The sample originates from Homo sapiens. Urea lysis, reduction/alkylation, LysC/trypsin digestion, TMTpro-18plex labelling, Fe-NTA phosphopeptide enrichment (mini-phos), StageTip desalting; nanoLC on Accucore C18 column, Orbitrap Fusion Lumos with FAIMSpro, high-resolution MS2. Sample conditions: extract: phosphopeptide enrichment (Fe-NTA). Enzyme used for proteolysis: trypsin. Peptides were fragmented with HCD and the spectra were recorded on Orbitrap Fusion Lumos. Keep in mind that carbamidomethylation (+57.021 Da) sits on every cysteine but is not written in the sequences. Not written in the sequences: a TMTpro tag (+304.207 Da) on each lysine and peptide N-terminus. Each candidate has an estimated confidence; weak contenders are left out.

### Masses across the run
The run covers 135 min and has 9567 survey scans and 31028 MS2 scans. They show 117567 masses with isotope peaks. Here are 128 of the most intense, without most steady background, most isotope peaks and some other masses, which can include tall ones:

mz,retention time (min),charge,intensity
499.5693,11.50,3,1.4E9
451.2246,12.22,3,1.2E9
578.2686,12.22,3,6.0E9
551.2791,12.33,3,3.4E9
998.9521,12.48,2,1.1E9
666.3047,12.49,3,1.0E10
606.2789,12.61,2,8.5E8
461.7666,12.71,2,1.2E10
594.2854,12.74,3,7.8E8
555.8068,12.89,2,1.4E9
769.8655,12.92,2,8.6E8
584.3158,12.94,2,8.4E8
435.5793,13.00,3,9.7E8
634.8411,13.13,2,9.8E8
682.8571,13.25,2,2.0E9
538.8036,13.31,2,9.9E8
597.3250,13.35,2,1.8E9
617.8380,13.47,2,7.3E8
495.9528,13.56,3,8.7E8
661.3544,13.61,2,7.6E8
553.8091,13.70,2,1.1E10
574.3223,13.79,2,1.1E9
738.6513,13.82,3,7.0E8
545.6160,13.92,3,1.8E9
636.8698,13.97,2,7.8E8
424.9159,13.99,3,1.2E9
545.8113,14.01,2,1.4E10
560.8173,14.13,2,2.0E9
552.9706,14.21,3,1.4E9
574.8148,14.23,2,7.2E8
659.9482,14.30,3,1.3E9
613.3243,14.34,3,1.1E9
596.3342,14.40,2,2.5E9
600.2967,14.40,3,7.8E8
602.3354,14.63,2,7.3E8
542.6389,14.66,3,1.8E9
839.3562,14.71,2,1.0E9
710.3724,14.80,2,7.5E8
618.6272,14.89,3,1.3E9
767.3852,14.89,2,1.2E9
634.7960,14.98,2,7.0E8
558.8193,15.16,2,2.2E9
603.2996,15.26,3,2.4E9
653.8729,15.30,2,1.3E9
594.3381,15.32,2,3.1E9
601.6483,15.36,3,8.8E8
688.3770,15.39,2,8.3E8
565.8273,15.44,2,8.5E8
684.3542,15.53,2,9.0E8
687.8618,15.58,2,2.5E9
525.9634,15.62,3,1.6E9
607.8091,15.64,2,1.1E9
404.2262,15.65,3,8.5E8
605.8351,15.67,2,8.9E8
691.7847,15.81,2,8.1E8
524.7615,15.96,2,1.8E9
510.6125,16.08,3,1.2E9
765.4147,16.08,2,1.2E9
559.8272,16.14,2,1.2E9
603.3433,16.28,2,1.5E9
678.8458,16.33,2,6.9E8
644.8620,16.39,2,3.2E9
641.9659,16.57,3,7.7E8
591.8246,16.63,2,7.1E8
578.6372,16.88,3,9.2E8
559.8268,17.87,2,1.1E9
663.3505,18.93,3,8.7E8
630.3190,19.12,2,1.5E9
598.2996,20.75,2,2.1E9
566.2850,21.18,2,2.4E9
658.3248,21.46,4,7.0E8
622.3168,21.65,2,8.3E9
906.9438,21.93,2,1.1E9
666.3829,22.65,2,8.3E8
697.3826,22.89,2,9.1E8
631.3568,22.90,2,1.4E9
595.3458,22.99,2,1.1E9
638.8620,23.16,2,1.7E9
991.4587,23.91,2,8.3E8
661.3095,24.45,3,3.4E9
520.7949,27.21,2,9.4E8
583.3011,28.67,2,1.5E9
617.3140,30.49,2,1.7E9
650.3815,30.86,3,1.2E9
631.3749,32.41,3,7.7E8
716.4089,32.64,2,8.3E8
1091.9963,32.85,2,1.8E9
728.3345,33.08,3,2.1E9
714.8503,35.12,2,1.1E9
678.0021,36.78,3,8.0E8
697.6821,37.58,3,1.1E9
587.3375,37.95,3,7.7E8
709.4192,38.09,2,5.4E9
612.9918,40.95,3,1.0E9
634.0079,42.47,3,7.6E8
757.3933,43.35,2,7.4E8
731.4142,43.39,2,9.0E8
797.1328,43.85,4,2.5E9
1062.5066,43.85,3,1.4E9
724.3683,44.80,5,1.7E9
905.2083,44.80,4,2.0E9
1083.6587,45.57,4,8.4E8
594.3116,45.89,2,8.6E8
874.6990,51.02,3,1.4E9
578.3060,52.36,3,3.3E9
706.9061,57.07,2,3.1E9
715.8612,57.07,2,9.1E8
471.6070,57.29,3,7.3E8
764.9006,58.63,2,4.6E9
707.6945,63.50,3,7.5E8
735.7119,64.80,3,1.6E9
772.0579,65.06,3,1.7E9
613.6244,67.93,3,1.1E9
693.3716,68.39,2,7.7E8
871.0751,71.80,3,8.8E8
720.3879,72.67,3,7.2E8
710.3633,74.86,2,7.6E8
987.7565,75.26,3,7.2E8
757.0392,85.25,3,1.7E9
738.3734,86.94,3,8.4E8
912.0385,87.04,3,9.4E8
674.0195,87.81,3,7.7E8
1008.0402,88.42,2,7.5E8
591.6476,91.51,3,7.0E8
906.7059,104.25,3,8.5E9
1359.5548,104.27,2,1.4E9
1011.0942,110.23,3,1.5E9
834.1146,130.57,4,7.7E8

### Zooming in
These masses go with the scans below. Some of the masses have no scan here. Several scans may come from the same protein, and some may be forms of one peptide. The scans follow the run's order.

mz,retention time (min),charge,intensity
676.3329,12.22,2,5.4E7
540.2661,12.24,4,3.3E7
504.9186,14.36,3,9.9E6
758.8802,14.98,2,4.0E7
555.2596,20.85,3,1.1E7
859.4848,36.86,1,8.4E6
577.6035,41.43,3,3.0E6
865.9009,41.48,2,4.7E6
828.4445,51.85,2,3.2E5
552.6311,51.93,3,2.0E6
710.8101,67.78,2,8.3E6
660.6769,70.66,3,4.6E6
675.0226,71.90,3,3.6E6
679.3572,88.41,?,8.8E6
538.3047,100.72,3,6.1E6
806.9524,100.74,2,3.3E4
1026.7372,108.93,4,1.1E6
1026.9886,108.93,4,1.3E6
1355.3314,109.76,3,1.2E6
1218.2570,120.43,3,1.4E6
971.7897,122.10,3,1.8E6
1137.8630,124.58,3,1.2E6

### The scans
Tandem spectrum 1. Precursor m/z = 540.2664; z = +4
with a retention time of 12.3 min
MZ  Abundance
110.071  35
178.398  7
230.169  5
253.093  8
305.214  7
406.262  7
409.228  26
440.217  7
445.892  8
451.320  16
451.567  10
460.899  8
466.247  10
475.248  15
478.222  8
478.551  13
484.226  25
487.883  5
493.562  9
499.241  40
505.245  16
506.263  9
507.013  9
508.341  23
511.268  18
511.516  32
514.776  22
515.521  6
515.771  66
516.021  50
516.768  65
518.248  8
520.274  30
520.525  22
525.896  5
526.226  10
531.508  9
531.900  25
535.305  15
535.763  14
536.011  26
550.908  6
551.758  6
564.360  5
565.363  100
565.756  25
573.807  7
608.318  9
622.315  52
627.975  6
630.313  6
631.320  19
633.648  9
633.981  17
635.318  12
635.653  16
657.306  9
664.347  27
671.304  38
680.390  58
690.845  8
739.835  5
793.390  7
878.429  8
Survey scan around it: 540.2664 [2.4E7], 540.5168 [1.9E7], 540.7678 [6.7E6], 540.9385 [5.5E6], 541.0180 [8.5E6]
Interpreted peaks: [(451.320, "y1"), (508.341, "y2"), (565.363, "y3"), (680.390, "y4"), (409.228, "y5++"), (466.247, "y6++"), (514.776, "y7++"), (406.262, "b1"), (535.305, "b2"), (664.347, "b3"), (793.390, "b4"), (475.248, "b5++"), (565.756, "b6++"), (671.304, "b8++"), (739.835, "b9++"), (493.562, "b9+++"), (531.900, "b10+++"), (550.908, "b11+++"), (506.263, "y7-NH3++"), (516.768, "b6-H3PO4++"), (622.315, "b8-H3PO4++"), (690.845, "b9-H3PO4++"), (515.771, "precursor-H3PO4++++"), (535.763, "precursor-H2O++++"), (536.011, "precursor-NH3++++"), (253.093, "HD internal"), (110.071, "imm(H)"), (305.214, "whole tag"), (516.021, "precursor-H3PO4++++ isotope")]
First choice: TEEERT(+79.97)PNHDGGK
Est. probability: 99%

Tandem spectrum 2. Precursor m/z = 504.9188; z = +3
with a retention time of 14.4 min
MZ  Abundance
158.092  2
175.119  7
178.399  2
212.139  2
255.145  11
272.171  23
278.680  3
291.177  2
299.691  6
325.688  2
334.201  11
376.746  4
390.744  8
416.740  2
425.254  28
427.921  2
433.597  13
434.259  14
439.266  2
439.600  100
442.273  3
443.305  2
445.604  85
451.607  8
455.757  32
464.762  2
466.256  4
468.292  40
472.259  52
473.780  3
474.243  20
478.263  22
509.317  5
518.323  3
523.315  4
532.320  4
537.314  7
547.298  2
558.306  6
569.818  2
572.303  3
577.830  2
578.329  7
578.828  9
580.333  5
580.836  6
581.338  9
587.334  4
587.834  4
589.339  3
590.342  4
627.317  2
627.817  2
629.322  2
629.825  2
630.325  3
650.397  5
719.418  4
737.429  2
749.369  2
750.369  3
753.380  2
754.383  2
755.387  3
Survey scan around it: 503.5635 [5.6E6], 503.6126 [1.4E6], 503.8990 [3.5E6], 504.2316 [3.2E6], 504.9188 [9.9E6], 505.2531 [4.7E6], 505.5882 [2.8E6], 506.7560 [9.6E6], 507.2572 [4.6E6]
Interpreted peaks: [(175.119, "y1"), (272.171, "y2"), (468.292, "y4"), (442.273, "b1"), (299.691, "b2++"), (158.092, "y1-NH3"), (255.145, "y2-NH3"), (537.314, "y5-H3PO4"), (650.397, "y6-H3PO4"), (291.177, "b2-NH3++"), (334.201, "b3-H3PO4++"), (390.744, "b4-H3PO4++"), (474.243, "b5-H3PO4++"), (572.303, "b7-H3PO4++"), (472.259, "precursor-H3PO4+++")]
First choice: HRS(+79.97)LS(+79.97)PVPR
Est. probability: 99%

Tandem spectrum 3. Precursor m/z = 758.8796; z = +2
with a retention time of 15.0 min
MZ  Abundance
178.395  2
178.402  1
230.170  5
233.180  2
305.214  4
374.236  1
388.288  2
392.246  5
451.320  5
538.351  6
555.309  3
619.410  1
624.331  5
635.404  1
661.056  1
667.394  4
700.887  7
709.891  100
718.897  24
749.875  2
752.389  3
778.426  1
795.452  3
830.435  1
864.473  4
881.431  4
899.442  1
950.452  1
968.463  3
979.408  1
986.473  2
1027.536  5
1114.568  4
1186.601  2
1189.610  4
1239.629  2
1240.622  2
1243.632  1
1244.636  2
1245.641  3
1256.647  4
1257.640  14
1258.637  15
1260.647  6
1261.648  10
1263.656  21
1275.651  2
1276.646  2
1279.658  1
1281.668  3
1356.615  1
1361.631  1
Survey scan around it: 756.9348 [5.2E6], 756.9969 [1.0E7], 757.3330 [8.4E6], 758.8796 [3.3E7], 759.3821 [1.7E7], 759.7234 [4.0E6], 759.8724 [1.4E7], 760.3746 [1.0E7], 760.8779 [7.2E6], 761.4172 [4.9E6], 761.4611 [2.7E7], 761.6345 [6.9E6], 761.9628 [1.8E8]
Interpreted peaks: [(451.320, "y1"), (538.351, "y2"), (667.394, "y3"), (795.452, "y4"), (392.246, "b1"), (555.309, "b2"), (979.408, "b5"), (778.426, "y4-NH3"), (864.473, "y5-H3PO4"), (1027.536, "y6-H3PO4"), (624.331, "b3-H3PO4"), (752.389, "b4-H3PO4"), (881.431, "b5-H3PO4"), (968.463, "b6-H3PO4"), (709.891, "precursor-H3PO4++"), (749.875, "precursor-H2O++"), (305.214, "whole tag")]
First choice: SYS(+79.97)QESK
Est. probability: 99%

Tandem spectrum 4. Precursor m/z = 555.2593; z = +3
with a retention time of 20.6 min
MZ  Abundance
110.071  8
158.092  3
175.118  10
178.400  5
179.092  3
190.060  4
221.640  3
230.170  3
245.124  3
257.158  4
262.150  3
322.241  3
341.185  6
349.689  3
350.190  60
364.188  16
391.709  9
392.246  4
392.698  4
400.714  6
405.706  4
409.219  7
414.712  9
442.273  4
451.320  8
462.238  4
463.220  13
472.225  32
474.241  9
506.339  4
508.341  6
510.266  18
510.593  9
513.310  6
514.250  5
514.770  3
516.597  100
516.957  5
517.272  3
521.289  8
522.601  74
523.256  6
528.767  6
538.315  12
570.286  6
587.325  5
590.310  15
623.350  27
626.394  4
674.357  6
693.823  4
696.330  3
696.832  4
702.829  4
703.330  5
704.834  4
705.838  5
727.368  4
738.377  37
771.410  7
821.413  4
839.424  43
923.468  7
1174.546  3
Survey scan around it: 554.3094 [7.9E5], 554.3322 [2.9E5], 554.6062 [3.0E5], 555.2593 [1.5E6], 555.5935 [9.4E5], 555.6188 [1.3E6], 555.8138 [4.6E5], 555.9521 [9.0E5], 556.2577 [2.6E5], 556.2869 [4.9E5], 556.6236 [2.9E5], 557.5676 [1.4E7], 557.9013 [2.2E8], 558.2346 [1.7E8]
Interpreted peaks: [(175.118, "y1"), (262.150, "y2"), (409.219, "y3"), (510.266, "y4"), (623.350, "y5"), (738.377, "y6"), (839.424, "y7"), (392.246, "b1"), (521.289, "b2"), (158.092, "y1-NH3"), (245.124, "y2-NH3"), (821.413, "y7-H2O"), (523.256, "y9-H3PO4++"), (1174.546, "y10-H3PO4"), (590.310, "b3-H3PO4"), (727.368, "b4-H3PO4"), (364.188, "b4-H3PO4++"), (414.712, "b5-H3PO4++"), (472.225, "b6-H3PO4++"), (528.767, "b7-H3PO4++"), (522.601, "precursor-H3PO4+++"), (110.071, "imm(H)")]
First choice: SES(+79.97)HTDLTFSR
Est. probability: 99%

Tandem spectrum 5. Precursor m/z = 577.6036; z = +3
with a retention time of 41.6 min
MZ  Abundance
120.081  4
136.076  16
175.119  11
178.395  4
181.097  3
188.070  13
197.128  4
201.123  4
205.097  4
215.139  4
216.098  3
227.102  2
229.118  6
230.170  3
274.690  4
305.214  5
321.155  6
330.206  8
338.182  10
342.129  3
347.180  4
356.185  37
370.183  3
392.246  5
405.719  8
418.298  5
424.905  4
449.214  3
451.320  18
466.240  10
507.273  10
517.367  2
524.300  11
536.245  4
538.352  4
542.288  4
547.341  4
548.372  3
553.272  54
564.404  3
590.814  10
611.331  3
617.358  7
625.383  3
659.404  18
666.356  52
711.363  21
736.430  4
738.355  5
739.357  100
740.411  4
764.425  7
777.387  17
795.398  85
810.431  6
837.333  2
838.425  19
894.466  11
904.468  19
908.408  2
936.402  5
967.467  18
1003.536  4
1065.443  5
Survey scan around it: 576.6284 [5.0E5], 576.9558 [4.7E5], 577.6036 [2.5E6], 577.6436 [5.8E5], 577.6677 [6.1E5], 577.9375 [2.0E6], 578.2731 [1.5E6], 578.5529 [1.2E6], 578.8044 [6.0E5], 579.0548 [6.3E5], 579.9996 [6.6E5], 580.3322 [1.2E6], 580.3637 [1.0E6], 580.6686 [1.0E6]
Interpreted peaks: [(175.119, "y1"), (338.182, "y2"), (466.240, "y3"), (553.272, "y4"), (666.356, "y5"), (795.398, "y6"), (894.466, "y7"), (392.246, "b1"), (507.273, "b2"), (837.333, "b4"), (936.402, "b5"), (1065.443, "b6"), (321.155, "y2-NH3"), (449.214, "y3-NH3"), (536.245, "y4-NH3"), (777.387, "y6-H2O"), (739.357, "b4-H3PO4"), (838.425, "b5-H3PO4"), (967.467, "b6-H3PO4"), (908.408, "a5"), (201.123, "LS internal"), (216.098, "SQ internal"), (229.118, "VE internal"), (136.076, "imm(Y)"), (305.214, "whole tag")]
First choice: SDS(+79.97)YVELSQYR
Est. probability: 99%

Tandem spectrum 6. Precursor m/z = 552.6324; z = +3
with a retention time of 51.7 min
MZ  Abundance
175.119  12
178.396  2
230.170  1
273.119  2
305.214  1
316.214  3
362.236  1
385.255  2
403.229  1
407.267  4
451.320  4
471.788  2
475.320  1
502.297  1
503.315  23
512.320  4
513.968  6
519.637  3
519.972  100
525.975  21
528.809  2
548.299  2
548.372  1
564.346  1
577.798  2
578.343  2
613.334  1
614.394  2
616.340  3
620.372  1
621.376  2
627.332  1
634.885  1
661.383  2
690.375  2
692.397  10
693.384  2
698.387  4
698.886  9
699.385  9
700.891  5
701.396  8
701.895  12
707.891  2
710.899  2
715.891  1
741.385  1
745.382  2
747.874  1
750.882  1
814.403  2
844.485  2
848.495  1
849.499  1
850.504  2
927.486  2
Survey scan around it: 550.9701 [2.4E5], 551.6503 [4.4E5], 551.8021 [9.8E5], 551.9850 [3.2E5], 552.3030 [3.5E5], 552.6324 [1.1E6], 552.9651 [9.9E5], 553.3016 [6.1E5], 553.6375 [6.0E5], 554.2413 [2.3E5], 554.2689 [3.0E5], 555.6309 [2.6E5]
Interpreted peaks: [(175.119, "y1"), (403.229, "y3"), (502.297, "y4"), (616.340, "y5"), (745.382, "y6"), (362.236, "b1"), (475.320, "b2"), (316.214, "b3++"), (577.798, "b7++"), (627.332, "b8++"), (741.385, "b10++"), (273.119, "y2-NH3"), (814.403, "y7-H3PO4"), (927.486, "y8-H3PO4"), (614.394, "b3-NH3"), (407.267, "b5-H3PO4++"), (471.788, "b6-H3PO4++"), (528.809, "b7-H3PO4++"), (578.343, "b8-H3PO4++"), (634.885, "b9-H3PO4++"), (692.397, "b10-H3PO4++"), (519.972, "precursor-H3PO4+++"), (305.214, "whole tag")]
First choice: GIRLS(+79.97)ENVIDR
Est. probability: 99%

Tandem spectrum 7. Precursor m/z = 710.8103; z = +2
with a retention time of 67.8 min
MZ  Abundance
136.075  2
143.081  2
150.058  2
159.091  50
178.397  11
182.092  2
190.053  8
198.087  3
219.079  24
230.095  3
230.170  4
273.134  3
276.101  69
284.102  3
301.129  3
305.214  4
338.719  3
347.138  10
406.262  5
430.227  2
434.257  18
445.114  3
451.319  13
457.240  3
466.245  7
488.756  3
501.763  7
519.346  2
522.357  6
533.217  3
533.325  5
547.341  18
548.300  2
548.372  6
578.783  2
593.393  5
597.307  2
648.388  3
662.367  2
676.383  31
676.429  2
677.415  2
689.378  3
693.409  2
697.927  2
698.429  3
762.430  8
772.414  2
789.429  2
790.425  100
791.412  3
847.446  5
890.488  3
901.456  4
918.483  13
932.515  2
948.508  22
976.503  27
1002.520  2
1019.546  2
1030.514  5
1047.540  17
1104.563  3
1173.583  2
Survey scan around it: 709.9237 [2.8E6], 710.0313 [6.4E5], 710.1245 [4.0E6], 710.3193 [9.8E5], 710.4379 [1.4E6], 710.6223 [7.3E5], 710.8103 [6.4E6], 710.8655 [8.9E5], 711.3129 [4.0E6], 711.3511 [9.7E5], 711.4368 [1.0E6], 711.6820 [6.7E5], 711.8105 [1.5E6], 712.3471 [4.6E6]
Interpreted peaks: [(150.058, "y1"), (445.114, "y4"), (434.257, "b1"), (547.341, "b2"), (676.383, "b3"), (790.425, "b4"), (976.503, "b5"), (1047.540, "b6"), (1104.563, "b7"), (219.079, "y2-H3PO4"), (276.101, "y3-H3PO4"), (347.138, "y4-H3PO4"), (533.217, "y5-H3PO4"), (772.414, "b4-H2O"), (1030.514, "b6-NH3"), (1173.583, "b8-H3PO4"), (406.262, "a1"), (519.346, "a2"), (648.388, "a3"), (762.430, "a4"), (948.508, "a5"), (1019.546, "a6"), (273.134, "NW-CO internal"), (301.129, "NW internal"), (159.091, "imm(W)"), (305.214, "whole tag")]
First choice: ELENWAGS(+79.97)M
Est. probability: 99%

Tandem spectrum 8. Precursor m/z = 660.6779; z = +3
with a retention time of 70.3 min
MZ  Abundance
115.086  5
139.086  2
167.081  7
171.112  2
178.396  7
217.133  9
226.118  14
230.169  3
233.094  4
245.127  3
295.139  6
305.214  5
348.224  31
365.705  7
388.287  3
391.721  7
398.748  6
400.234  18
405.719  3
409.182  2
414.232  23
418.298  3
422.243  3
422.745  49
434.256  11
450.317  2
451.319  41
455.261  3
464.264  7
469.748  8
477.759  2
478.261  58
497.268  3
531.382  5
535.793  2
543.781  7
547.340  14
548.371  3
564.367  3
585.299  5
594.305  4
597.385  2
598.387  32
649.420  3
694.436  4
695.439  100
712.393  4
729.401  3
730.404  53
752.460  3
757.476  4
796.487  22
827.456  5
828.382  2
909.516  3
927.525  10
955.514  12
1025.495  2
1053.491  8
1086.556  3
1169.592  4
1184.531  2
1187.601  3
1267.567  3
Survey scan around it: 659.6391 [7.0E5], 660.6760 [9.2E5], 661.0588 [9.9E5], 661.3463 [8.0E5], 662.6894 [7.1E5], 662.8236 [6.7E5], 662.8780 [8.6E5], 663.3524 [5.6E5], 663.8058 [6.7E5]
Interpreted peaks: [(451.319, "y1"), (598.387, "y2"), (695.439, "y3"), (348.224, "y3++"), (796.487, "y4"), (398.748, "y4++"), (927.525, "y5"), (464.264, "y5++"), (434.256, "b1"), (547.340, "b2"), (828.382, "b4"), (1053.491, "b6"), (1184.531, "b7"), (909.516, "y5-H2O"), (455.261, "y5-H2O++"), (730.404, "b4-H3PO4"), (827.456, "b5-H3PO4"), (955.514, "b6-H3PO4"), (1086.556, "b7-H3PO4"), (1187.601, "b8-H3PO4"), (1267.567, "b8-H2O"), (1025.495, "a6"), (217.133, "PF-CO internal"), (226.118, "PQ internal"), (233.094, "MT internal"), (245.127, "PF internal"), (305.214, "whole tag")]
First choice: ELNS(+79.97)PQMTPFK
Est. probability: 99%

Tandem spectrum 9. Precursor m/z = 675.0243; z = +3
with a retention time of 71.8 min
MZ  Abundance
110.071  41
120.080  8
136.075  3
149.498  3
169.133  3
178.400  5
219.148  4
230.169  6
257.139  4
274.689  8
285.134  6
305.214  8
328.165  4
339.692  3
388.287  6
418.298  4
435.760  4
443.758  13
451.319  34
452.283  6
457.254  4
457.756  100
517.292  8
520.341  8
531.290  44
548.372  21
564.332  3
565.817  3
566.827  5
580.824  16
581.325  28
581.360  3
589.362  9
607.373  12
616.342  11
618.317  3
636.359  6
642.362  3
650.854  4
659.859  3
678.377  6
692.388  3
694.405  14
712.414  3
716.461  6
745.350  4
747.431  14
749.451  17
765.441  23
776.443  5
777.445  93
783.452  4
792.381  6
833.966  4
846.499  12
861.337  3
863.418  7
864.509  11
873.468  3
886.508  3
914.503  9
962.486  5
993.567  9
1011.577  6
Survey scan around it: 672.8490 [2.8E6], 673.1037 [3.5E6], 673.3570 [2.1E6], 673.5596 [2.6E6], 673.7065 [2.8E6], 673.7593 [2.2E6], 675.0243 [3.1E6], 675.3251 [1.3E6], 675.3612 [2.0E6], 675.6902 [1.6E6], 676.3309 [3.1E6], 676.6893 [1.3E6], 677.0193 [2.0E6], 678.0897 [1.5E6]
Interpreted peaks: [(451.319, "y1"), (618.317, "y2"), (792.381, "y4"), (863.418, "y5"), (962.486, "y6"), (452.283, "b1"), (581.325, "b2"), (678.377, "b3"), (777.445, "b4"), (914.503, "b5"), (457.756, "b5++"), (531.290, "b6++"), (580.824, "b7++"), (616.342, "b8++"), (659.859, "b9++"), (520.341, "y2-H3PO4"), (607.373, "y3-H3PO4"), (694.405, "y4-H3PO4"), (765.441, "y5-H3PO4"), (864.509, "y6-H3PO4"), (1011.577, "y7-H3PO4"), (650.854, "b9-H2O++"), (749.451, "a4"), (886.508, "a5"), (642.362, "precursor-H3PO4+++"), (257.139, "HF-CO internal"), (285.134, "HF internal"), (110.071, "imm(H)"), (120.080, "imm(F)"), (305.214, "whole tag")]
First choice: FEPVHFVASSS(+79.97)K
Est. probability: 98%

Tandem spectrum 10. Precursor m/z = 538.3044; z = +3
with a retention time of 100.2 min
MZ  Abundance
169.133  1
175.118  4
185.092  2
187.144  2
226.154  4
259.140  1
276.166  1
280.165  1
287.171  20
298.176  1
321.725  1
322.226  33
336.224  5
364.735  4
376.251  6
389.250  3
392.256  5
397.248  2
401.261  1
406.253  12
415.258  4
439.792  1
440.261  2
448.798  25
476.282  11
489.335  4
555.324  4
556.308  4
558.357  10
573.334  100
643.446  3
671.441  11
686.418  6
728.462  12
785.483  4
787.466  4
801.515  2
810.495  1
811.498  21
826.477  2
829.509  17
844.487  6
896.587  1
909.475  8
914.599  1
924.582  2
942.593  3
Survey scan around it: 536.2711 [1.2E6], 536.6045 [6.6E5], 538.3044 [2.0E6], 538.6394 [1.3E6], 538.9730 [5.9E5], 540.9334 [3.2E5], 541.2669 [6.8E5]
Interpreted peaks: [(175.118, "y1"), (276.166, "y2"), (389.250, "y3"), (476.282, "y4"), (573.334, "y5"), (287.171, "y5++"), (686.418, "y6"), (787.466, "y7"), (844.487, "y8"), (376.251, "b1"), (489.335, "b2"), (259.140, "y2-NH3"), (555.324, "y5-H2O"), (556.308, "y5-NH3"), (826.477, "y8-H2O"), (558.357, "b3-H3PO4"), (671.441, "b4-H3PO4"), (728.462, "b5-H3PO4"), (829.509, "b6-H3PO4"), (909.475, "b6-H2O"), (942.593, "b7-H3PO4"), (185.092, "PS internal"), (280.165, "IPS-H2O internal"), (298.176, "IPS internal")]
First choice: ALS(+79.97)LGTIPSLTR
Est. probability: 99%

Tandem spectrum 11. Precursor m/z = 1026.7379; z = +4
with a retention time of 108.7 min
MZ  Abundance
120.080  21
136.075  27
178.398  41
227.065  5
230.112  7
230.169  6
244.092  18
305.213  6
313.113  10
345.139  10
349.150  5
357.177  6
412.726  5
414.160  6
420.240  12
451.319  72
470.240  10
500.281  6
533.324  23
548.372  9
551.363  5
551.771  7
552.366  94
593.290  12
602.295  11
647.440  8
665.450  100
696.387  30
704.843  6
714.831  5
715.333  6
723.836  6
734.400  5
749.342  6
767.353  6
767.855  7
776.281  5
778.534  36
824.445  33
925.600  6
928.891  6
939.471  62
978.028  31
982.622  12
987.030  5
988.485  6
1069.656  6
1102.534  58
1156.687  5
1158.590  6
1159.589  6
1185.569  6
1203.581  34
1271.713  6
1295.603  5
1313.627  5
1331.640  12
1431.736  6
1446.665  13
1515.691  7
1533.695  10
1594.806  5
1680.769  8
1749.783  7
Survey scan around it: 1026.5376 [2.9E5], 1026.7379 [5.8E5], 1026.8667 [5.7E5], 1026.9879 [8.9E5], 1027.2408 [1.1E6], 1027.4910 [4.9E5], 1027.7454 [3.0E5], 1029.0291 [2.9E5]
Interpreted peaks: [(451.319, "y1"), (552.366, "y2"), (665.450, "y3"), (778.534, "y4"), (925.600, "y5"), (982.622, "y6"), (1069.656, "y7"), (1156.687, "y8"), (1271.713, "y9"), (1431.736, "y10"), (1594.806, "y11"), (420.240, "b1"), (533.324, "b2"), (696.387, "b3"), (824.445, "b4"), (939.471, "b5"), (1102.534, "b6"), (1203.581, "b7"), (1331.640, "b8"), (1446.665, "b9"), (1533.695, "b10"), (1680.769, "b11"), (647.440, "y3-H2O"), (1185.569, "b7-H2O"), (1313.627, "b8-H2O"), (1515.691, "b10-H2O"), (1749.783, "b12-H2O"), (230.112, "TQ internal"), (244.092, "QD internal"), (345.139, "TQD internal"), (357.177, "IQD internal"), (120.080, "imm(F)"), (136.075, "imm(Y)"), (305.213, "whole tag")]
First choice: DIYQDYTQDSFSIQDGNSQYCDSSGFILTK
Est. probability: 99%

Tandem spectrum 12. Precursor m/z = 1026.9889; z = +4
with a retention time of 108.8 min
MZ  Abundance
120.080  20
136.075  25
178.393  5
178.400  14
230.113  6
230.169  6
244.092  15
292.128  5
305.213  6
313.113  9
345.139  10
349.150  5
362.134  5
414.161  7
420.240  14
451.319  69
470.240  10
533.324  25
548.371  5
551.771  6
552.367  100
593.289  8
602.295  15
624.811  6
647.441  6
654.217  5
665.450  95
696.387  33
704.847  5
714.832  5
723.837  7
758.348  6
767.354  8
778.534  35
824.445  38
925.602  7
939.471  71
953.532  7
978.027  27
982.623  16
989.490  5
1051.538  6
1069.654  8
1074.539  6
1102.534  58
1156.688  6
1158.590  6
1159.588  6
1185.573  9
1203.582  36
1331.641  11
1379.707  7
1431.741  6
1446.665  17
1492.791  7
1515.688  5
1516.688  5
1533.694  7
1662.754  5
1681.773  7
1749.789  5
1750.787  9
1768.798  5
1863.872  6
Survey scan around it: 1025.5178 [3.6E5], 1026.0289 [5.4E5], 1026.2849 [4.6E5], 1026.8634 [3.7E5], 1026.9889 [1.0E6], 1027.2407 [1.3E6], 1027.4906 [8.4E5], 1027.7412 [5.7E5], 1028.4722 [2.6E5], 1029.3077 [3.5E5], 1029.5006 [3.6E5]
Interpreted peaks: [(451.319, "y1"), (552.367, "y2"), (665.450, "y3"), (778.534, "y4"), (925.602, "y5"), (982.623, "y6"), (1069.654, "y7"), (1156.688, "y8"), (1431.741, "y10"), (420.240, "b1"), (533.324, "b2"), (696.387, "b3"), (824.445, "b4"), (939.471, "b5"), (1102.534, "b6"), (1203.582, "b7"), (1331.641, "b8"), (1446.665, "b9"), (1533.694, "b10"), (647.441, "y3-H2O"), (1185.573, "b7-H2O"), (1515.688, "b10-H2O"), (1662.754, "b11-H2O"), (1749.789, "b12-H2O"), (1750.787, "b12-NH3"), (1863.872, "b13-NH3"), (1074.539, "a6"), (230.113, "TQ internal"), (244.092, "QD internal"), (292.128, "YQ internal"), (345.139, "TQD internal"), (120.080, "imm(F)"), (136.075, "imm(Y)"), (305.213, "whole tag"), (1516.688, "b10-H2O isotope")]
First choice: DIYQDYTQDSFSIQDGNSQYCDSSGFILTK picked at isotope +1
Est. probability: 95%

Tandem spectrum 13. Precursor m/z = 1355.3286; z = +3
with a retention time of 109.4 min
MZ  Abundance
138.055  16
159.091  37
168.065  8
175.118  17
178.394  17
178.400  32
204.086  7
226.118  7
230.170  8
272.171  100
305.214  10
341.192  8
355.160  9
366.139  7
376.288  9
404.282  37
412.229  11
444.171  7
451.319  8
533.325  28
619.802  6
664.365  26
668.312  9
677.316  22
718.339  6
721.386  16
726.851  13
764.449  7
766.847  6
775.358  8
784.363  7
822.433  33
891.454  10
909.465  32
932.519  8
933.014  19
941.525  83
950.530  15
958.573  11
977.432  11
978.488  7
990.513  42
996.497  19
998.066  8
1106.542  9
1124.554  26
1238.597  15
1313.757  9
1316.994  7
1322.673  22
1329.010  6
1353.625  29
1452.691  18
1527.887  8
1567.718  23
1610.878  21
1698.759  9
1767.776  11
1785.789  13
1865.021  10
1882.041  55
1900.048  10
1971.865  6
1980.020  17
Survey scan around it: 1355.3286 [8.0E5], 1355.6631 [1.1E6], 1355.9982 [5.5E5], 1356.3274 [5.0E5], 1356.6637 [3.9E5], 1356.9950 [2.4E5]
Interpreted peaks: [(175.118, "y1"), (272.171, "y2"), (1980.020, "y14"), (990.513, "y14++"), (404.282, "b1"), (533.325, "b2"), (664.365, "b3"), (721.386, "b4"), (822.433, "b5"), (909.465, "b6"), (996.497, "b7"), (1124.554, "b8"), (1238.597, "b9"), (1353.625, "b10"), (1452.691, "b11"), (1567.718, "b12"), (1698.759, "b13"), (1785.789, "b14"), (1971.865, "b15"), (341.192, "y3-H3PO4"), (412.229, "y4-H3PO4"), (958.573, "y6-H3PO4"), (1313.757, "y9-H3PO4"), (1527.887, "y11-H3PO4"), (764.449, "y11-H3PO4++"), (1882.041, "y14-H3PO4"), (941.525, "y14-H3PO4++"), (998.066, "y15-H3PO4++"), (891.454, "b6-H2O"), (978.488, "b7-H2O"), (1106.542, "b8-H2O"), (1767.776, "b14-H2O"), (376.288, "a1"), (1322.673, "precursor-H3PO4+++"), (226.118, "PQ internal"), (355.160, "PQE internal"), (444.171, "NDVD internal"), (159.091, "imm(W)"), (305.214, "whole tag")]
First choice: VEMGTSSQNDVDMSWIPQETLNQINKAS(+79.97)PR
Est. probability: 99%

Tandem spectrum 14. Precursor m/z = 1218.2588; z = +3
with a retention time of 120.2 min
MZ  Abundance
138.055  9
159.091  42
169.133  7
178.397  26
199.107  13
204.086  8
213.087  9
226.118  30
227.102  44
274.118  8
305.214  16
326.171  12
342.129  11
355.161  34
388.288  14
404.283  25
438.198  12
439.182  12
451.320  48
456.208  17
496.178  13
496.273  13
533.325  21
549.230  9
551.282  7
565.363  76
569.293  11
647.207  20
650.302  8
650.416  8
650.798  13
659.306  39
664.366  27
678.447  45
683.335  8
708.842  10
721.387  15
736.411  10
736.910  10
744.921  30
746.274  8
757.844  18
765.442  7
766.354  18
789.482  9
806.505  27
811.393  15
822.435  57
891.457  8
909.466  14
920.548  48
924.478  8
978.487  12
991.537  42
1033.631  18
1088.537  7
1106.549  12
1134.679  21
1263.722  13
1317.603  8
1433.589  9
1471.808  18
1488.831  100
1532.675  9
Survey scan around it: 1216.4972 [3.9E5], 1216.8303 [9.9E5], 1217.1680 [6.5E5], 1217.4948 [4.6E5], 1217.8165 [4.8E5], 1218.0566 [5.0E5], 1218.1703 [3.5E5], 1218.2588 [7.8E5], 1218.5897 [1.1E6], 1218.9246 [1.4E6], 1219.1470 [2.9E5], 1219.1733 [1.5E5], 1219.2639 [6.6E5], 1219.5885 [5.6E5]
Against scan 13, this peptide measures about 411.21 Da lighter. The peaks in common include that scan's b1, b2, b3, b4, b5 and b6.
Interpreted peaks: [(451.320, "y1"), (565.363, "y2"), (678.447, "y3"), (806.505, "y4"), (920.548, "y5"), (1033.631, "y6"), (1134.679, "y7"), (1263.722, "y8"), (1488.831, "y10"), (744.921, "y10++"), (404.283, "b1"), (533.325, "b2"), (664.366, "b3"), (721.387, "b4"), (822.435, "b5"), (909.466, "b6"), (1433.589, "b10"), (1532.675, "b11"), (789.482, "y4-NH3"), (1471.808, "y10-NH3"), (736.411, "y10-NH3++"), (891.457, "b6-H2O"), (978.487, "b7-H3PO4"), (1106.549, "b8-H3PO4"), (226.118, "PQ internal"), (274.118, "SW internal"), (355.161, "PQE internal"), (456.208, "PQET internal"), (569.293, "PQETL internal"), (683.335, "PQETLN internal"), (159.091, "imm(W)"), (305.214, "whole tag"), (736.910, "y10-NH3++ isotope")]
First choice: VEMGTSS(+79.97)QNDVDMSWIPQETLNQINK
Est. probability: 95%

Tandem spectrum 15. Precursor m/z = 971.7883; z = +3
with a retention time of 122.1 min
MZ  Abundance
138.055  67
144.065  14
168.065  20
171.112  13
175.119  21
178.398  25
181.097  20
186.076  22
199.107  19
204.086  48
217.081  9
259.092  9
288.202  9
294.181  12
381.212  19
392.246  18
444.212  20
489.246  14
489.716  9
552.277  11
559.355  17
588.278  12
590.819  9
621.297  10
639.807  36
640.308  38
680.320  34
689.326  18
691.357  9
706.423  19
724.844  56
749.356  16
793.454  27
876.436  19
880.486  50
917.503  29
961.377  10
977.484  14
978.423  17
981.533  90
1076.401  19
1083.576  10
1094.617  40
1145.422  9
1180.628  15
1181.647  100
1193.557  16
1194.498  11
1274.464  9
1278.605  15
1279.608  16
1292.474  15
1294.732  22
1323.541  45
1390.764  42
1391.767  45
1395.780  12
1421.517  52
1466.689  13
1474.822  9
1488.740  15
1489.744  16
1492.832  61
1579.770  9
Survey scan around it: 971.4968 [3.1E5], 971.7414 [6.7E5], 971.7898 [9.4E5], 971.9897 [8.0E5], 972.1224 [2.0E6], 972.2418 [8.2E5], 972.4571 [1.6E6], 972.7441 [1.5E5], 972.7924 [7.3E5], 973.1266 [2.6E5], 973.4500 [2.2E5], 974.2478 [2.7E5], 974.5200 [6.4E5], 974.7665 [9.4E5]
Interpreted peaks: [(175.119, "y1"), (288.202, "y2"), (559.355, "y5"), (706.423, "y6"), (793.454, "y7"), (880.486, "y8"), (981.533, "y9"), (1094.617, "y10"), (1181.647, "y11"), (1294.732, "y12"), (1395.780, "y13"), (1492.832, "y14"), (392.246, "b1"), (552.277, "b2"), (961.377, "b5"), (1076.401, "b6"), (1292.474, "b8"), (1421.517, "b9"), (1474.822, "y14-H2O"), (621.297, "b3-H3PO4"), (749.356, "b4-H3PO4"), (978.423, "b6-H3PO4"), (1145.422, "b7-H2O"), (1194.498, "b8-H3PO4"), (1274.464, "b8-H2O"), (1323.541, "b9-H3PO4"), (171.112, "PT-CO internal"), (181.097, "PT-H2O internal"), (199.107, "PT internal"), (217.081, "SE internal"), (259.092, "EE internal")]
First choice: SCS(+79.97)QNDSEEPTLSLTSSFGTILR
Est. probability: 99%

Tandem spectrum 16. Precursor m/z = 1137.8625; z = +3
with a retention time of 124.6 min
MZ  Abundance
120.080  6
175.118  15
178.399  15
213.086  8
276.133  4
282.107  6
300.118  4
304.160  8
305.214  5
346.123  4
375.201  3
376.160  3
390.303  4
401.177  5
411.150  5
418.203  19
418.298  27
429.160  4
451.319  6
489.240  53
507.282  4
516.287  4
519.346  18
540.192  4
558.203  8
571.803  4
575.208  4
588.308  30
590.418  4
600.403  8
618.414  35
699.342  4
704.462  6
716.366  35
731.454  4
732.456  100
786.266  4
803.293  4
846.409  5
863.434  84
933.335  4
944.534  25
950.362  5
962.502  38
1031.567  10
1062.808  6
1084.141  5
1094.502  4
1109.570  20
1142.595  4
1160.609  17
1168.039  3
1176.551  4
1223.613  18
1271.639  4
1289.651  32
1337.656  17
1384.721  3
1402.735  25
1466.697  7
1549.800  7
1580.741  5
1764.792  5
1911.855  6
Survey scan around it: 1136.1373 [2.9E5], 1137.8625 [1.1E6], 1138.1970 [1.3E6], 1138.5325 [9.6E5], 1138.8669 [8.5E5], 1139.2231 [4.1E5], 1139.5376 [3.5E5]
Interpreted peaks: [(175.118, "y1"), (304.160, "y2"), (418.203, "y3"), (489.240, "y4"), (588.308, "y5"), (716.366, "y6"), (863.434, "y7"), (962.502, "y8"), (1109.570, "y9"), (1223.613, "y10"), (1337.656, "y11"), (1466.697, "y12"), (1580.741, "y13"), (418.298, "b1"), (519.346, "b2"), (618.414, "b3"), (732.456, "b4"), (944.534, "b6"), (1031.567, "b7"), (1160.609, "b8"), (1289.651, "b9"), (1402.735, "b10"), (1549.800, "b11"), (401.177, "y3-NH3"), (699.342, "y6-NH3"), (846.409, "y7-NH3"), (1764.792, "y15-H3PO4"), (1911.855, "y16-H3PO4"), (600.403, "b3-H2O"), (1142.595, "b8-H2O"), (1271.639, "b9-H2O"), (1384.721, "b10-H2O"), (390.303, "a1"), (590.418, "a3"), (704.462, "a4"), (213.086, "PD internal"), (276.133, "FQ internal"), (282.107, "PDS-H2O internal"), (300.118, "PDS internal"), (346.123, "SEE internal"), (375.201, "VFQ internal"), (376.160, "NNF internal"), (429.160, "PDSE internal"), (558.203, "PDSEE internal"), (120.080, "imm(F)"), (305.214, "whole tag")]
First choice: ITVNPDSEELFS(+79.97)DNENNFVFQVANER
Est. probability: 99%

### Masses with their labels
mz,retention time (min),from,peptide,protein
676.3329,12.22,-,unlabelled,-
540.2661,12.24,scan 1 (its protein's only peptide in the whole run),TEEERT(+79.97)PNHDGGK,NCAM1 (rests on one peptide)
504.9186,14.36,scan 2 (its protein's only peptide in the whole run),HRS(+79.97)LS(+79.97)PVPR,BCLAF3 (rests on one peptide)
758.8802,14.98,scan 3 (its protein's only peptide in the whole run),SYS(+79.97)QESK,GRSF1 (rests on one peptide)
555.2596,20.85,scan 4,SES(+79.97)HTDLTFSR,NKRF
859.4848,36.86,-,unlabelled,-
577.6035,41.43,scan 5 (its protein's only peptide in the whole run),SDS(+79.97)YVELSQYR,NCBP2 (rests on one peptide)
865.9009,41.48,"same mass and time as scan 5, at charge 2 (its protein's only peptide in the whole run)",SDS(+79.97)YVELSQYR,NCBP2 (rests on one peptide)
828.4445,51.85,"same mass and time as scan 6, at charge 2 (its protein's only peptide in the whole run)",GIRLS(+79.97)ENVIDR,CHCHD3 (rests on one peptide)
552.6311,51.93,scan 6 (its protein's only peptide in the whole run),GIRLS(+79.97)ENVIDR,CHCHD3 (rests on one peptide)
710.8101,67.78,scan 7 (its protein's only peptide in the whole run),ELENWAGS(+79.97)M,CHMP4B (rests on one peptide)
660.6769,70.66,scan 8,ELNS(+79.97)PQMTPFK,BRCA2
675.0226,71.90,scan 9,FEPVHFVASSS(+79.97)K,NKRF
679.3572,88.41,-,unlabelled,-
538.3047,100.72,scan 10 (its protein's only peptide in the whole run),ALS(+79.97)LGTIPSLTR,TMEM201 (rests on one peptide)
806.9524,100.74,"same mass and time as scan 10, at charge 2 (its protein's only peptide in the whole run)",ALS(+79.97)LGTIPSLTR,TMEM201 (rests on one peptide)
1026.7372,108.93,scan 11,DIYQDYTQDSFSIQDGNSQYCDSSGFILTK,NKRF
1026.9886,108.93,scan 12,DIYQDYTQDSFSIQDGNSQYCDSSGFILTK picked at isotope +1,NKRF
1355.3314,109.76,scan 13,VEMGTSSQNDVDMSWIPQETLNQINKAS(+79.97)PR,SSR1
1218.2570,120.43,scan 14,VEMGTSS(+79.97)QNDVDMSWIPQETLNQINK,SSR1
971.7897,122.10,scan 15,SCS(+79.97)QNDSEEPTLSLTSSFGTILR,BRCA2
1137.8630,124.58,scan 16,ITVNPDSEELFS(+79.97)DNENNFVFQVANER,BRCA2

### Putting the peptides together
- Scans 4, 9, 11 and 12: 3 peptides of NF-kappa-B-repressing factor (NKRF, O15226). These scans cover residues 57-68, 95-124 and 616-626 of its 690 residues.
- Scans 8, 15 and 16: 3 peptides of Breast cancer type 2 susceptibility protein (BRCA2, P51587). These scans cover residues 646-668, 873-898 and 3316-3326 of its 3418 residues.
- Scans 13 and 14: 2 peptides of Translocon-associated protein subunit alpha (SSR1, P43307). These scans cover residues 241-270 of its 286 residues.